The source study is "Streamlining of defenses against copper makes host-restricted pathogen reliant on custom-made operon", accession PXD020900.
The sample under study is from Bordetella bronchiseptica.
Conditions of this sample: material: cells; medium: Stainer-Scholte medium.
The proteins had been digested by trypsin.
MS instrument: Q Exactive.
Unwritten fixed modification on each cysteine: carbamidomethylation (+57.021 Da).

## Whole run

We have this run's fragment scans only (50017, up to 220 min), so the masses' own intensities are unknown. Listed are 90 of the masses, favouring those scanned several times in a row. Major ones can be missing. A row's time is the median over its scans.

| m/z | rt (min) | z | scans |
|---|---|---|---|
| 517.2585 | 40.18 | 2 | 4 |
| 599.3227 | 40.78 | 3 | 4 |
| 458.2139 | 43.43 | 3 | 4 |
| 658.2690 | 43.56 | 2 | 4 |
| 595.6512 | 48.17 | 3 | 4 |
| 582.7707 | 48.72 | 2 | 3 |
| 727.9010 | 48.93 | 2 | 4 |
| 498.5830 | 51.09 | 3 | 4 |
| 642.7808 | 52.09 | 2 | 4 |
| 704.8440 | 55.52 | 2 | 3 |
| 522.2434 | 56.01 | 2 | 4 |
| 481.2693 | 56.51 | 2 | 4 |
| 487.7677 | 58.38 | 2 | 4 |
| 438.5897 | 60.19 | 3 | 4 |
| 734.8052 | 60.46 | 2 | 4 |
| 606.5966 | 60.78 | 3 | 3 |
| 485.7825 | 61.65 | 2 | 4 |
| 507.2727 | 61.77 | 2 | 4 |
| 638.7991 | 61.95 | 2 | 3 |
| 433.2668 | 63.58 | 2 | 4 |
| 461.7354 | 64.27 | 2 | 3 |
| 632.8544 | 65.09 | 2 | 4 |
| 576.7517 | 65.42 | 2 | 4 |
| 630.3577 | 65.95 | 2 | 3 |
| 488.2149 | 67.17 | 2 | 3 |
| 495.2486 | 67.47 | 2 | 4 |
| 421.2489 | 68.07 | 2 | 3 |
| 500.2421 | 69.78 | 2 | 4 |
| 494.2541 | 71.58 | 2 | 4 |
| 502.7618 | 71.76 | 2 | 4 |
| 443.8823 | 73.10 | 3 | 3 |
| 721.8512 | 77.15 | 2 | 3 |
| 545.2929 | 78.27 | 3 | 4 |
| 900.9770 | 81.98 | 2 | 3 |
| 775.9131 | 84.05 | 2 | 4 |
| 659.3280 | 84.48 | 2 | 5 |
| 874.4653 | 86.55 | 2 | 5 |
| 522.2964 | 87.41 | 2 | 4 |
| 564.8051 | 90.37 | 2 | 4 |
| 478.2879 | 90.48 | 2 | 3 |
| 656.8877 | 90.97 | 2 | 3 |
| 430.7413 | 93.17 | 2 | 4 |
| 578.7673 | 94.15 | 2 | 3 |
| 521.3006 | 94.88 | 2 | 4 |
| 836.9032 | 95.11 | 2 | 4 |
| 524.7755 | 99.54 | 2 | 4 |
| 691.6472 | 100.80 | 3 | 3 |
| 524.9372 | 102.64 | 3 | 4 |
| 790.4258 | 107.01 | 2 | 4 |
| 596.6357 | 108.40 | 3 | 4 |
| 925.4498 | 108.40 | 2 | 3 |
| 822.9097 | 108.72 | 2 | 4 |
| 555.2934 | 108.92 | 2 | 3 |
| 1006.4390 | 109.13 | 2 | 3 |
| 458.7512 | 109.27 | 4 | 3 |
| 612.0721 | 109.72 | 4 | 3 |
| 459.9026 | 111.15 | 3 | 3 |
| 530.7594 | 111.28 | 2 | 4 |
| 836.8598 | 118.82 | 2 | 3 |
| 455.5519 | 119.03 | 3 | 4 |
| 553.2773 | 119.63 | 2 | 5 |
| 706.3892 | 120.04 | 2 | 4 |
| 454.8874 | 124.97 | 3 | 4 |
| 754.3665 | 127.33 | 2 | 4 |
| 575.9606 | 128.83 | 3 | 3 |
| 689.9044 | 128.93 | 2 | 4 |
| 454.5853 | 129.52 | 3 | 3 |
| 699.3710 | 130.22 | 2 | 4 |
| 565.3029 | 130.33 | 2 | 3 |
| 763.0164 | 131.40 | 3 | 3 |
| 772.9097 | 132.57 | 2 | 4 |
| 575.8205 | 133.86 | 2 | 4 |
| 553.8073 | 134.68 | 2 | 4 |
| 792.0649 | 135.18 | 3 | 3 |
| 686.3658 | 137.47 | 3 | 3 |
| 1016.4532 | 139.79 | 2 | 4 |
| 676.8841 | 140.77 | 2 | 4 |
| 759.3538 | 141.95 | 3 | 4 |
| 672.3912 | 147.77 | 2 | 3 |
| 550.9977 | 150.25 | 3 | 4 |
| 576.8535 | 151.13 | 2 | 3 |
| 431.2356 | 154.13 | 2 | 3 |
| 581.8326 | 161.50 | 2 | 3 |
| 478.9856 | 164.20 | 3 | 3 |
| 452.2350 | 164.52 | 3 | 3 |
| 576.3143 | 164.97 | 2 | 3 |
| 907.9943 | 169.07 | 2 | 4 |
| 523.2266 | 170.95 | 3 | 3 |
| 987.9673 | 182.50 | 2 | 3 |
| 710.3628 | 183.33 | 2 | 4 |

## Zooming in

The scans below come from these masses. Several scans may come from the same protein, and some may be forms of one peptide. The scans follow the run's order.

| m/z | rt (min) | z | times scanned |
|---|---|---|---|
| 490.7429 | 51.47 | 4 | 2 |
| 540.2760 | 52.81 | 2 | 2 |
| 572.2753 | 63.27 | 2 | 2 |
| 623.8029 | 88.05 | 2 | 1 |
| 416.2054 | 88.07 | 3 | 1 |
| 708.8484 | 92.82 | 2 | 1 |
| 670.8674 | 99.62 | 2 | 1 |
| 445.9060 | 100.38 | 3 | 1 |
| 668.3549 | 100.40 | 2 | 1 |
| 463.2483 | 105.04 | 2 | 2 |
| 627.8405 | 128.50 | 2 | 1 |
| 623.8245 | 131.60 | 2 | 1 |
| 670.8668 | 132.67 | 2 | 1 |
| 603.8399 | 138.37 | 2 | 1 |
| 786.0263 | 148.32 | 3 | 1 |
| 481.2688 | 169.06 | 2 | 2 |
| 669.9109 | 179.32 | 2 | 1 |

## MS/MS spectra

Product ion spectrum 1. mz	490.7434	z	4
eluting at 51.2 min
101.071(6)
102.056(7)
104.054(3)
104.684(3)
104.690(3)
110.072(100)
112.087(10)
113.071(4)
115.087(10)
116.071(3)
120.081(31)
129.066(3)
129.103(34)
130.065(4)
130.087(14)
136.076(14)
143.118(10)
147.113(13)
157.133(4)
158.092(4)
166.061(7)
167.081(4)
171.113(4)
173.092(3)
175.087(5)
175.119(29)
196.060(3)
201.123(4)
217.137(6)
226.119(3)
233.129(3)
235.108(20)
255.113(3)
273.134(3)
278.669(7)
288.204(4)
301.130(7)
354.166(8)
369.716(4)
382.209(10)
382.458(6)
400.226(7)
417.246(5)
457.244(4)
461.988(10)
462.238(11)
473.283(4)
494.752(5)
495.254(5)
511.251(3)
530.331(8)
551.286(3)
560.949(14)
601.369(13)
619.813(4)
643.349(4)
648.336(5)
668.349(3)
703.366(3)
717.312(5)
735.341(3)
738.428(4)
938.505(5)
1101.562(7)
Interpretation: DFGDRPQRPYGDRPQR
Estimated probability: 0.75
Next best: none found
Protein: DEAD/DEAH box helicase (L490_5064, A0ABR4RF76), if the peptide is right
Assignments: y1 (175.119), y3 (400.226), y4^2 (278.669), y8^2 (494.752), y9^3 (382.209), y11^3 (457.244), y15^4 (461.988), y1-NH3 (158.092), a2 (235.108), imm(Q) (101.071), imm(R-NH3) (112.087), imm(F) (120.081), imm(Y) (136.076), y15^4 isotope (462.238), y8^2 isotope (495.254)
Probably co-isolated: HPHYAEHALLER (3+, m/z 491.58): y3 (417.246), y4 (530.331), y5 (601.369), y6 (738.428), y8 (938.505), y9 (1101.562)

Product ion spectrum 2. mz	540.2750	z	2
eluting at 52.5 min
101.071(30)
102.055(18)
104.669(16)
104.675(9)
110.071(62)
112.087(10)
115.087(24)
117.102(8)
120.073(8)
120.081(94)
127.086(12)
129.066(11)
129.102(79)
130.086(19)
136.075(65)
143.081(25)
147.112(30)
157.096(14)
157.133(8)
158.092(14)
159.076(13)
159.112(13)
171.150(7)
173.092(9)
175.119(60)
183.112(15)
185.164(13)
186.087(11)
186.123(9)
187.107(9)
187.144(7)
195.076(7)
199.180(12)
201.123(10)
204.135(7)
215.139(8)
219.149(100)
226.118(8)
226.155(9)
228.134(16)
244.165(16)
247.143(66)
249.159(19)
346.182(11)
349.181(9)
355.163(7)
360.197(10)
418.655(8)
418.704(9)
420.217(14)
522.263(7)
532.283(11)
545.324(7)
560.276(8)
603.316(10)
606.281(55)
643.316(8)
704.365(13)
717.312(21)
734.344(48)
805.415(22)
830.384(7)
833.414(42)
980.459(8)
Interpretation: VFVQGEASSR
Estimated probability: 0.99
Next best: none found
Protein: Efflux pump membrane transporter (L490_2327, A0ABR4REM3)
Assignments: y1 (175.119), y3 (349.181), y4 (420.217), y6 (606.281), y7 (734.344), y8 (833.414), b2 (247.143), y1-NH3 (158.092), y7-NH3 (717.312), b6-NH3 (643.316), a2 (219.149), imm(Q) (101.071), imm(E) (102.055), imm(R-NH3) (112.087), imm(F) (120.081)

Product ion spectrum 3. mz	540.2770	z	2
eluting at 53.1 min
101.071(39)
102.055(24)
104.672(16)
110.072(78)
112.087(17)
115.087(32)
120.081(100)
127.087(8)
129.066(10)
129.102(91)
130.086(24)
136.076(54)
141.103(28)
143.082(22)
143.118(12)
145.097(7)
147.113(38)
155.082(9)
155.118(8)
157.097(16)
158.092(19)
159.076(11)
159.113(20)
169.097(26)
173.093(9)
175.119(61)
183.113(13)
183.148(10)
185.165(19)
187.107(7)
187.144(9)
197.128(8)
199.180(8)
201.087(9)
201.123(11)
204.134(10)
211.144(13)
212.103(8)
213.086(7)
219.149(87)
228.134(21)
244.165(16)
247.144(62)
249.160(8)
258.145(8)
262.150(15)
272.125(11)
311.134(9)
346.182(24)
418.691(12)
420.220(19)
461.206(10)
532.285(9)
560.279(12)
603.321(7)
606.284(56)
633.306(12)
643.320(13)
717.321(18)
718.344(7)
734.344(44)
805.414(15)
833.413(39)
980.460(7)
The same precursor as scan 2. Shared peaks include that scan's b2, y1, y4, y6, y7 and y8.
Interpretation: VFVQGEASSR
Estimated probability: 0.99
Next best: none found
Protein: Efflux pump membrane transporter (L490_2327, A0ABR4REM3)
Assignments: y1 (175.119), y2 (262.150), y4 (420.220), y6 (606.284), y7 (734.344), y8 (833.413), b2 (247.144), y1-NH3 (158.092), y7-NH3 (717.321), a2 (219.149), imm(Q) (101.071), imm(E) (102.055), imm(R-NH3) (112.087), imm(F) (120.081)

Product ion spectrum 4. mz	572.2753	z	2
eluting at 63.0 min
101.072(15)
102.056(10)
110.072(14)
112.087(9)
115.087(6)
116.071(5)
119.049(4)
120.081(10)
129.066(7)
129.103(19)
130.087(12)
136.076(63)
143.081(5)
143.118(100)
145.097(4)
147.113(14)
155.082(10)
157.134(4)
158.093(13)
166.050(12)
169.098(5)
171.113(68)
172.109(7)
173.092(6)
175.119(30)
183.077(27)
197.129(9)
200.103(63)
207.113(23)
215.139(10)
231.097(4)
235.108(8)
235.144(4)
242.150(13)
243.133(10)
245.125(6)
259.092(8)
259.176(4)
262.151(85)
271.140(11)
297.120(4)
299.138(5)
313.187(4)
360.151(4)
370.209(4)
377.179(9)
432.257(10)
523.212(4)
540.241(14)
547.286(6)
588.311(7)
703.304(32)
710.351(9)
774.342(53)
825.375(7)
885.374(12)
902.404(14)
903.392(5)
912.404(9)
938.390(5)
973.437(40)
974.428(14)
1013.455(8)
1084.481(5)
Interpretation: AVAQAYYDSR
Estimated probability: 0.99
Next best: none found
Protein: Glycine--tRNA ligase alpha subunit (glyQ, A0ABR4RA05)
Assignments: y1 (175.119), y2 (262.151), y3 (377.179), y4 (540.241), y5 (703.304), y6 (774.342), y7 (902.404), y8 (973.437), b2 (171.113), b3 (242.150), b4 (370.209), y1-NH3 (158.093), y2-NH3 (245.125), y3-NH3 (360.151), y4-NH3 (523.212), y7-NH3 (885.374), a2 (143.118), internal AQ-CO (172.109), internal AQ (200.103), internal AY-CO (207.113), internal AY (235.108), internal AQA (271.140), imm(Q) (101.072), imm(R-NH3) (112.087), imm(Y) (136.076)

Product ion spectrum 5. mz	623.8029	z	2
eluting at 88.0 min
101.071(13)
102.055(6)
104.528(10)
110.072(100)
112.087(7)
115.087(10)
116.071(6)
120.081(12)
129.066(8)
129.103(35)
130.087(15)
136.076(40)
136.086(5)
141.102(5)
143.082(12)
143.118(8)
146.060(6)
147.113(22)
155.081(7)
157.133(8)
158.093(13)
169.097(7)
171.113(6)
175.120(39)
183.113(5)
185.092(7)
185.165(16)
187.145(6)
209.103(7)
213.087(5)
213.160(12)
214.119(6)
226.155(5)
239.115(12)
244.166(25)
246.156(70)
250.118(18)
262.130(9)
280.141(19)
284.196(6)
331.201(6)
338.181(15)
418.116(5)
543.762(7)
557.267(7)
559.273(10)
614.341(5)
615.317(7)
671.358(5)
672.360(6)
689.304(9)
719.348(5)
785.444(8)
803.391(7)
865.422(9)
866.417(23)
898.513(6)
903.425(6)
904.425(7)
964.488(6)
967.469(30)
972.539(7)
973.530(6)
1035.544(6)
Interpretation: AAHTFNMLDAR
Estimated probability: 0.99
Next best: none found
Protein: Glycine--tRNA ligase alpha subunit (glyQ, A0ABR4RA05)
Assignments: y1 (175.120), y2 (246.156), y6 (719.348), y7 (866.417), y8 (967.469), b2 (143.082), b3 (280.141), y1-NH3 (158.093), y9-H2O^2 (543.762), b3-H2O (262.130), a2 (115.087), internal AH (209.103), internal HT (239.115), imm(H) (110.072), imm(R-NH3) (112.087), imm(F) (120.081)

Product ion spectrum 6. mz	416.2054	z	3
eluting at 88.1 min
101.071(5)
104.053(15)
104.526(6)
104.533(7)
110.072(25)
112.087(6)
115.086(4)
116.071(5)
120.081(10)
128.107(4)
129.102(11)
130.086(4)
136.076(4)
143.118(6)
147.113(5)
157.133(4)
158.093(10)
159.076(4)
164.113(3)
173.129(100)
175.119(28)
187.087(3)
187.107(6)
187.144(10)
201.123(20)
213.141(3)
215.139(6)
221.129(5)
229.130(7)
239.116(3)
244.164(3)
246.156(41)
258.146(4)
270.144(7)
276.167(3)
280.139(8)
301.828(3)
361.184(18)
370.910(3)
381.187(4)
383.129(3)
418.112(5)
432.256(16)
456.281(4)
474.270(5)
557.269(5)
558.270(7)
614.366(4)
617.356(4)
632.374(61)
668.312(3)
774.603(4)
Same neutral mass as scan 5, in a different charge state and at about the same time. Recurring here: scan 5's b3, y1 and y2.
Interpretation: AAHTFNMLDAR
Estimated probability: 0.99
Next best: none found
Protein: Glycine--tRNA ligase alpha subunit (glyQ, A0ABR4RA05)
Assignments: y1 (175.119), y2 (246.156), y3 (361.184), y4 (474.270), b3 (280.139), b4 (381.187), y1-NH3 (158.093), y2-NH3 (229.130), a2 (115.086), imm(M) (104.053), imm(H) (110.072), imm(R-NH3) (112.087), imm(F) (120.081)

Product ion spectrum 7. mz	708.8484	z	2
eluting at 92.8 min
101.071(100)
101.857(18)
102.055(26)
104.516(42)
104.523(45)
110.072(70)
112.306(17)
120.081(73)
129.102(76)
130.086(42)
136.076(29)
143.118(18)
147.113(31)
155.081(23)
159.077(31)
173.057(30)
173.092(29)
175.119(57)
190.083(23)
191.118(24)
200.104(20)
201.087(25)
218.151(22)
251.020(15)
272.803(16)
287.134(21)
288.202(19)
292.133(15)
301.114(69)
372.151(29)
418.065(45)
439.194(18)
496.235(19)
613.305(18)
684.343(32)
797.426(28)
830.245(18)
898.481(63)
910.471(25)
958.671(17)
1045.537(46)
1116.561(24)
Interpretation: DGQAFTLATHAER
Estimated probability: 0.99
Next best: none found
Protein: DEAD/DEAH box helicase (L490_5064, A0ABR4RF76)
Assignments: y1 (175.119), y5 (613.305), y6 (684.343), y7 (797.426), y8 (898.481), y9 (1045.537), b2 (173.057), b3 (301.114), b4 (372.151), y2-NH3 (287.134), internal THAE (439.194), imm(Q) (101.071), imm(E) (102.055), imm(H) (110.072), imm(F) (120.081)

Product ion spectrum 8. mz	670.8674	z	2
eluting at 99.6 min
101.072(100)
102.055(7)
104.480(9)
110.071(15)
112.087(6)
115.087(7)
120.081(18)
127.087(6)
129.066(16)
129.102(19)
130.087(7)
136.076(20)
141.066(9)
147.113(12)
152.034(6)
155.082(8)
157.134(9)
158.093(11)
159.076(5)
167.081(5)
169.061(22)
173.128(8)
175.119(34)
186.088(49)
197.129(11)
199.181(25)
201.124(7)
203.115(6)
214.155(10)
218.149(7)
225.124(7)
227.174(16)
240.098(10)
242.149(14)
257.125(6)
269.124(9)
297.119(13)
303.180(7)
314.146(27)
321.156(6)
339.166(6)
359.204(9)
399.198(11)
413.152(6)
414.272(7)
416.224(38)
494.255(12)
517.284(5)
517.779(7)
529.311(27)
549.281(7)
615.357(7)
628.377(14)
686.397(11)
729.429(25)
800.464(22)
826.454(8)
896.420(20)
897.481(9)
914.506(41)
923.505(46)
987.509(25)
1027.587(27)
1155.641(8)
Interpretation: GQQLNATVIGPSR
Estimated probability: 0.99
Next best: none found
Protein: Efflux pump membrane transporter (L490_2327, A0ABR4REM3)
Assignments: y1 (175.119), y3 (359.204), y4 (416.224), y5 (529.311), y6 (628.377), y7 (729.429), y8 (800.464), y9 (914.506), y10 (1027.587), y11 (1155.641), b2 (186.088), b3 (314.146), y4-NH3 (399.198), y9-NH3 (897.481), b2-NH3 (169.061), b3-NH3 (297.119), a2 (158.093), imm(Q) (101.072), imm(R-NH3) (112.087)

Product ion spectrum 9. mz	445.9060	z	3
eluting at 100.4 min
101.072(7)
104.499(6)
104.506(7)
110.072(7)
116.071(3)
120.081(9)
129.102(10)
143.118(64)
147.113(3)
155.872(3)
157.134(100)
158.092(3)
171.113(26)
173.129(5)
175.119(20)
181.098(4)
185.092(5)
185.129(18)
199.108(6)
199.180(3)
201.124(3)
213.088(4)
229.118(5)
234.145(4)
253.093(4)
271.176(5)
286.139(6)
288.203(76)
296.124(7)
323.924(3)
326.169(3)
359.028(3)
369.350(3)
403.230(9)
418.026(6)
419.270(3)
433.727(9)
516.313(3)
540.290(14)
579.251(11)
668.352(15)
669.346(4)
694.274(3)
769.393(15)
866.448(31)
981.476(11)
Interpretation: ALGIDPTQHDIR
Estimated probability: 0.99
Next best: none found
Protein: Glycine--tRNA ligase alpha subunit (glyQ, A0ABR4RA05)
Assignments: y1 (175.119), y2 (288.203), y3 (403.230), y4 (540.290), y6 (769.393), y7 (866.448), y7^2 (433.727), y8 (981.476), b2 (185.129), y1-NH3 (158.092), y2-NH3 (271.176), a2 (157.134), parent^2 (668.352), internal LG-CO (143.118), internal LG (171.113), internal PT-H2O (181.098), internal DP-CO (185.092), internal PT (199.108), internal ID-CO (201.124), internal DP (213.088), internal ID (229.118), internal HD (253.093), internal GID (286.139), internal IDP (326.169), internal PTQHD (579.251), imm(Q) (101.072), imm(H) (110.072)

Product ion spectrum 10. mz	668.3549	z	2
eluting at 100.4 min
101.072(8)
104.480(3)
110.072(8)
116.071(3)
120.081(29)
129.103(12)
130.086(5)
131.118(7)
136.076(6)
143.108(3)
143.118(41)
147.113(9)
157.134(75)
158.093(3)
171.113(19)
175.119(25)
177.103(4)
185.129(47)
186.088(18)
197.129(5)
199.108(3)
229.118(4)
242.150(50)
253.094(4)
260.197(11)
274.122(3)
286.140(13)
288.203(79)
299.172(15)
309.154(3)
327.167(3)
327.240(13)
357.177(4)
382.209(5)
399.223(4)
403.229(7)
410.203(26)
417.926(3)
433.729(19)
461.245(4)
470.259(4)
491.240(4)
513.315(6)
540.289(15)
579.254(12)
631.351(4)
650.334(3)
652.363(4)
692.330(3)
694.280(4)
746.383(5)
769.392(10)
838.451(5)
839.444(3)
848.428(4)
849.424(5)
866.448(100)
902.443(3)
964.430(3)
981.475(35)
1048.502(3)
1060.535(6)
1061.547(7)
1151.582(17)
The same neutral mass as scan 9, at another charge and at about the same time. The peaks in common include scan 9's y1, y2, y3, y4, y6, y7, y7^2 and y8.
Interpretation: ALGIDPTQHDIR
Estimated probability: 0.99
Next best: none found
Protein: Glycine--tRNA ligase alpha subunit (glyQ, A0ABR4RA05)
Assignments: y1 (175.119), y2 (288.203), y3 (403.229), y4 (540.289), y6 (769.392), y7 (866.448), y7^2 (433.729), y8 (981.475), y8^2 (491.240), y10 (1151.582), b2 (185.129), b3 (242.150), b5 (470.259), b10 (1048.502), y1-NH3 (158.093), y5-H2O (650.334), y7-NH3 (849.424), a2 (157.134), internal LG-CO (143.118), internal LG (171.113), internal PT (199.108), internal ID (229.118), internal HD (253.094), internal GID (286.140), internal PTQ-H2O (309.154), internal PTQ (327.167), internal LGID (399.223), internal PTQHD (579.254), imm(Q) (101.072), imm(H) (110.072)
Probably co-isolated: LCGSGLDAVGSAAR (2+, m/z 667.33): b2 (274.122), y5 (461.245), y7 (631.351), y8 (746.383), y12 (1060.535)

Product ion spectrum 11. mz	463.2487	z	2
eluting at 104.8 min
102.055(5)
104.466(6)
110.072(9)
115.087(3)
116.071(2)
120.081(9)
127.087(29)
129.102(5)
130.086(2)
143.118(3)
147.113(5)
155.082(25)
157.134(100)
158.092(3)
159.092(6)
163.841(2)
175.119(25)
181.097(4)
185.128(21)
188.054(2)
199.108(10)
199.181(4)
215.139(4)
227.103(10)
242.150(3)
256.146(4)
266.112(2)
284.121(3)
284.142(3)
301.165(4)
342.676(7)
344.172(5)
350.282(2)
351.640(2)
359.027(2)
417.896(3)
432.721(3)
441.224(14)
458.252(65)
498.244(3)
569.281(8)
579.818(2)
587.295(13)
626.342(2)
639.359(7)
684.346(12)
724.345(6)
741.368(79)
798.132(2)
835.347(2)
Interpretation: AIGPEPWR
Estimated probability: 0.99
Next best: none found
Protein: Glycine--tRNA ligase alpha subunit (glyQ, A0ABR4RA05)
Assignments: y1 (175.119), y3 (458.252), y4 (587.295), y5 (684.346), y5^2 (342.676), y6 (741.368), b2 (185.128), b3 (242.150), y1-NH3 (158.092), y2-NH3 (344.172), y3-NH3 (441.224), y4-H2O (569.281), y6-NH3 (724.345), a2 (157.134), internal GP-CO (127.087), internal GP (155.082), internal PE-CO (199.108), internal PE (227.103), internal PW-CO (256.146), internal PW (284.142), imm(E) (102.055), imm(W) (159.092)

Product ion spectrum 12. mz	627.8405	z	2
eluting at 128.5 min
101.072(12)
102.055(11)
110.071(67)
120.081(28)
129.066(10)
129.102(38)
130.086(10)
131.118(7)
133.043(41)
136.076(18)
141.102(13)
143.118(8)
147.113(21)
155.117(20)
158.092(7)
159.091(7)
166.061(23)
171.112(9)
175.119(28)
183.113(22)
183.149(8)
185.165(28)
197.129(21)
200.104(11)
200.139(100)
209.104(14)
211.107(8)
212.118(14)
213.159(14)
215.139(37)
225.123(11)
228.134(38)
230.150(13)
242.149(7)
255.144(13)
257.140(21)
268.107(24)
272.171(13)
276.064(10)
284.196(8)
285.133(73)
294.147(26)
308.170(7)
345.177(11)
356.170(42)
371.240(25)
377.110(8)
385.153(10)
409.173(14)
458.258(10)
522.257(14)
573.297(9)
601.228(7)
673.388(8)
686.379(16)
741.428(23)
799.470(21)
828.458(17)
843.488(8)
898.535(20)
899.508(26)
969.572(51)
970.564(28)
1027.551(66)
Interpretation: NIGAASPLNLER
Estimated probability: 0.80
Next best: none found
Protein: ABC transport system, substrate-binding protein (BB1523, A0A0H3LPS3), if the peptide is right
Assignments: y1 (175.119), y6 (741.428), y7 (828.458), y10 (1027.551), b2 (228.134), y1-NH3 (158.092), b2-NH3 (211.107), a2 (200.139), internal GAA (200.104), internal IGA (242.149), imm(E) (102.055)
Probably co-isolated: FHAVILSDVPR (2+, m/z 627.35): y2 (272.171), b2 (285.133), b3 (356.170), y3 (371.240), y5 (573.297), y6 (686.379), y7 (799.470), y8 (898.535), y9 (969.572)

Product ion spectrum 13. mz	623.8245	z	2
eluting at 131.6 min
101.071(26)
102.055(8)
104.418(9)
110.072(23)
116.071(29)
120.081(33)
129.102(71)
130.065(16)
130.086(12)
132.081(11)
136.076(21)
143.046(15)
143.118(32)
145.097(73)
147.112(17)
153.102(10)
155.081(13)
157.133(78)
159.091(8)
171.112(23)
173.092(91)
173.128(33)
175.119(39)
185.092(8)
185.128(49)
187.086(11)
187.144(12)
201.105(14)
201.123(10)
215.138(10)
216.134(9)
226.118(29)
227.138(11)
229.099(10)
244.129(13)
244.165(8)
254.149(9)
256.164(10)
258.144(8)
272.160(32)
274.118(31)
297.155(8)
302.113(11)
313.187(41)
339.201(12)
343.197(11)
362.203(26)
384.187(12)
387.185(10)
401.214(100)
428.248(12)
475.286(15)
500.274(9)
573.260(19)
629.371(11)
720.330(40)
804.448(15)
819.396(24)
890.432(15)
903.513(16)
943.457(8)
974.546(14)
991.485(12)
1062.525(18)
Interpretation: AIATAVFGDPER
Estimated probability: 0.99
Next best: none found
Protein: ABC transport system, substrate-binding protein (BB1523, A0A0H3LPS3)
Assignments: y1 (175.119), y3 (401.214), y5 (573.260), y6 (720.330), y7 (819.396), y8 (890.432), y9 (991.485), y10 (1062.525), b2 (185.128), b3 (256.164), b5 (428.248), y3-NH3 (384.187), b4-H2O (339.201), a2 (157.133), internal ATA-H2O (226.118), internal ATA (244.129), imm(E) (102.055), imm(F) (120.081)
Probably co-isolated: TAVAVDTIISQK (2+, m/z 623.35): y1 (147.112), b2 (173.092), b3 (272.160), b4 (343.197), y3 (362.203), y4 (475.286), y7 (804.448), y8 (903.513), y9 (974.546)

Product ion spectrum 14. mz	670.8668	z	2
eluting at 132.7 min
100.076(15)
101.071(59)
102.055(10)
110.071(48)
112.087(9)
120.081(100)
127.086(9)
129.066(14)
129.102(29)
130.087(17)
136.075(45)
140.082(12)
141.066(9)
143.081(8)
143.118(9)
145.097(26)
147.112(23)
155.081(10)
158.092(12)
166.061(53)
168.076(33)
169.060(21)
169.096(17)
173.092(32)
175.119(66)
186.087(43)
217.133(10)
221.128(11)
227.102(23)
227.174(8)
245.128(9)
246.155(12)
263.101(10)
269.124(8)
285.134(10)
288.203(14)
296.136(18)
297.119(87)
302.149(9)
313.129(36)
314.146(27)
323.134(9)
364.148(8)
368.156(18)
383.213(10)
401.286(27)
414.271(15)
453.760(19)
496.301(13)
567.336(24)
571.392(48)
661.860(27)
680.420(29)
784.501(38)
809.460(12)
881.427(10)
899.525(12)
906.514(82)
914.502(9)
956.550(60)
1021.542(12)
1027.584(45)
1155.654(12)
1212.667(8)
The same precursor as scan 8, but 33 min later. Shared peaks include that scan's b2, b3, y1, y9, y10 and y11.
Interpretation: GQQLNATVIGPSR
Estimated probability: 0.90
Next best: none found
Protein: Efflux pump membrane transporter (L490_2327, A0ABR4REM3)
Assignments: y1 (175.119), y9 (914.502), y10 (1027.584), y11 (1155.654), b2 (186.087), b3 (314.146), y2-NH3 (245.128), b2-H2O (168.076), b2-NH3 (169.060), b3-H2O (296.136), b3-NH3 (297.119), a2 (158.092), parent-H2O^2 (661.860), imm(Q) (101.071), imm(R-NH3) (112.087)
Probably co-isolated: ATFDPELALHAR (2+, m/z 670.85): b2 (173.092), y2 (246.155), y3 (383.213), y4 (496.301), y5 (567.336), y6 (680.420), y7 (809.460), y8 (906.514), y9 (1021.542)

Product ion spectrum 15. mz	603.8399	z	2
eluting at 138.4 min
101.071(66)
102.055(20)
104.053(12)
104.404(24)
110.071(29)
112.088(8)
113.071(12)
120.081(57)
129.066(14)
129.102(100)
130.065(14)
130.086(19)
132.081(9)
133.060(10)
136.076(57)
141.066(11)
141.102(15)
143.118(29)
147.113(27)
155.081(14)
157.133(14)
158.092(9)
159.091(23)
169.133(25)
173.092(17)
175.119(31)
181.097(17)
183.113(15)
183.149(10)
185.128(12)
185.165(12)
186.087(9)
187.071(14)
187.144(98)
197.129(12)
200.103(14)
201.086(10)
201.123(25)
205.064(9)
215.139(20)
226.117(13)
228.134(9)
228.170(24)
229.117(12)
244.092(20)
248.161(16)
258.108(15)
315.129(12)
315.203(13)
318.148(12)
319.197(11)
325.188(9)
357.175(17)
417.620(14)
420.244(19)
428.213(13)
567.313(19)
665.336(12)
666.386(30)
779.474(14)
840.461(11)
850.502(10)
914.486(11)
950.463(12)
Interpretation: LDQAIVFTATK
Estimated probability: 0.99
Next best: none found
Protein: DEAD/DEAH box helicase (L490_5064, A0ABR4RF76)
Assignments: y1 (147.113), y2 (248.161), y3 (319.197), y4 (420.244), y5 (567.313), y6 (666.386), y7 (779.474), y8 (850.502), b2 (229.117), b3 (357.175), b4 (428.213), y1-H2O (129.102), y1-NH3 (130.086), a2 (201.123), internal DQA (315.129), imm(Q) (101.071), imm(F) (120.081)

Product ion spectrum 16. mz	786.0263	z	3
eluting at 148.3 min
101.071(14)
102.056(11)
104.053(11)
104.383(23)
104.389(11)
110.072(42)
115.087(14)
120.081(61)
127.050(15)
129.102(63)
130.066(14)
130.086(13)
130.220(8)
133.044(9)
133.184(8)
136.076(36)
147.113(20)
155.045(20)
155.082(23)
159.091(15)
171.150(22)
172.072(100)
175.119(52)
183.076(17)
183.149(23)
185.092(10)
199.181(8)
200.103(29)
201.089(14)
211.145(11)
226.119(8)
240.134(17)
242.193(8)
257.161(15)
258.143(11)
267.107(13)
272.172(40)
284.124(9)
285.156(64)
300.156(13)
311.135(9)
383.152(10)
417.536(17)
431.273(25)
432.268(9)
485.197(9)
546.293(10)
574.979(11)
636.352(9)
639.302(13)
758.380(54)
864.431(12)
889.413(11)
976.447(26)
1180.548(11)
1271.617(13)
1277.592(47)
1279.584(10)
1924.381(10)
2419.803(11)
Interpretation: GNLLCSSTTGSPGFSMPDDAGKR as its M+1 isotope
Estimated probability: 0.90
Next best: none found
Protein: ABC transport system, substrate-binding protein (BB1523, A0A0H3LPS3)
Assignments: y1 (175.119), y4 (431.273), y5 (546.293), y7 (758.380), y8 (889.413), y9 (976.447), y11 (1180.548), y12 (1277.592), y12^2 (639.302), b2 (172.072), b3 (285.156), b2-NH3 (155.045), a3 (257.161), internal PG (155.082), internal SP (185.092), imm(M) (104.053), imm(F) (120.081), imm(C(cam)) (133.044)

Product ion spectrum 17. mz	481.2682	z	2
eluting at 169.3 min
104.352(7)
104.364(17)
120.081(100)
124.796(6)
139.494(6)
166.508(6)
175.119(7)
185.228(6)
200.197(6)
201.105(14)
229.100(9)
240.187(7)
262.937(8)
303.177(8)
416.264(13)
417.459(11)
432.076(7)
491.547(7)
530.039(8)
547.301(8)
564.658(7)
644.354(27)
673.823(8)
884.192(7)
Interpretation: LGFPMLAGR
Estimated probability: 0.99
Next best: none found
Protein: Glycine--tRNA ligase alpha subunit (glyQ, A0ABR4RA05)
Assignments: y1 (175.119), y3 (303.177), y4 (416.264), y5 (547.301), y6 (644.354), internal PM-CO (201.105), internal PM (229.100), imm(F) (120.081)

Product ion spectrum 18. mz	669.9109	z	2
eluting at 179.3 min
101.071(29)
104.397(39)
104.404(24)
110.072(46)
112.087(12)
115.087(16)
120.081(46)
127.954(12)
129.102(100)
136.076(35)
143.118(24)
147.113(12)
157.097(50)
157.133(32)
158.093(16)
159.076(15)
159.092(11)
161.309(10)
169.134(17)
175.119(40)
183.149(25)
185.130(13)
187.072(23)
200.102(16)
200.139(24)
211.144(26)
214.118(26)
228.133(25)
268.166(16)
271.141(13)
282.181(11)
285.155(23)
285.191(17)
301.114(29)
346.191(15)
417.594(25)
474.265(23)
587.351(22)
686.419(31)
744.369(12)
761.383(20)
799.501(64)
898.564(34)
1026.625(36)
Interpretation: GVGVQVLVLTPTR
Estimated probability: 0.99
Next best: none found
Protein: DEAD/DEAH box helicase (L490_5064, A0ABR4RF76)
Assignments: y1 (175.119), y4 (474.265), y5 (587.351), y6 (686.419), y7 (799.501), y8 (898.564), y9 (1026.625), b2 (157.097), b3 (214.118), y1-NH3 (158.093), a2 (129.102), internal GVQ (285.155), imm(Q) (101.071), imm(R-NH3) (112.087)

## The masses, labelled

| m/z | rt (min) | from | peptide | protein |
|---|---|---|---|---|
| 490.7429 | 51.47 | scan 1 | DFGDRPQRPYGDRPQR (uncertain) | DEAD/DEAH box helicase (A0ABR4RF76), if the peptide is right |
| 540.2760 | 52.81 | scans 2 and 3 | VFVQGEASSR | Efflux pump membrane transporter (A0ABR4REM3) |
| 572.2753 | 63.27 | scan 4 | AVAQAYYDSR | glyQ |
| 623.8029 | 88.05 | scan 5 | AAHTFNMLDAR | glyQ |
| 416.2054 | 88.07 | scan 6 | AAHTFNMLDAR | glyQ |
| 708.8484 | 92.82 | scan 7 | DGQAFTLATHAER | DEAD/DEAH box helicase (A0ABR4RF76) |
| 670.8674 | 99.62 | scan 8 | GQQLNATVIGPSR | Efflux pump membrane transporter (A0ABR4REM3) |
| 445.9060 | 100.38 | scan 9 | ALGIDPTQHDIR | glyQ |
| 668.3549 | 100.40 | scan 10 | ALGIDPTQHDIR | glyQ |
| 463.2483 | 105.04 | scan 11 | AIGPEPWR | glyQ |
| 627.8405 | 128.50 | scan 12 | NIGAASPLNLER (uncertain) | ABC transport system, substrate-binding protein (A0A0H3LPS3), if the peptide is right |
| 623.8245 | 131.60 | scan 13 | AIATAVFGDPER | ABC transport system, substrate-binding protein (A0A0H3LPS3) |
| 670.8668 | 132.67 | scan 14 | GQQLNATVIGPSR | Efflux pump membrane transporter (A0ABR4REM3) |
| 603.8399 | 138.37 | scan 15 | LDQAIVFTATK | DEAD/DEAH box helicase (A0ABR4RF76) |
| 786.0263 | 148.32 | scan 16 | GNLLCSSTTGSPGFSMPDDAGKR as its M+1 isotope | ABC transport system, substrate-binding protein (A0A0H3LPS3) |
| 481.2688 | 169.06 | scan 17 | LGFPMLAGR | glyQ |
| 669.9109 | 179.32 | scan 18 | GVGVQVLVLTPTR | DEAD/DEAH box helicase (A0ABR4RF76) |

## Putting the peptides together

- Scans 2, 3, 8 and 14: 2 peptides of Efflux pump membrane transporter (L490_2327, A0ABR4REM3). These scans cover residues 227-239 and 770-779 of its 1058 residues.
- Scans 4, 5, 6, 9, 10, 11 and 17: 5 peptides of Glycine--tRNA ligase alpha subunit (glyQ, A0ABR4RA05). These scans cover residues 64-71, 120-131, 266-276, 297-306 and 309-317 of its 324 residues.
- Scans 7, 15 and 18: 3 peptides of DEAD/DEAH box helicase (L490_5064, A0ABR4RF76). These scans cover residues 71-83, 245-255 and 342-354 of its 562 residues. Scan 1 may belong here too.
- Scans 13 and 16: 2 peptides of ABC transport system, substrate-binding protein (BB1523, A0A0H3LPS3). These scans cover residues 32-54 and 64-75 of its 336 residues. Scan 12 may belong here too.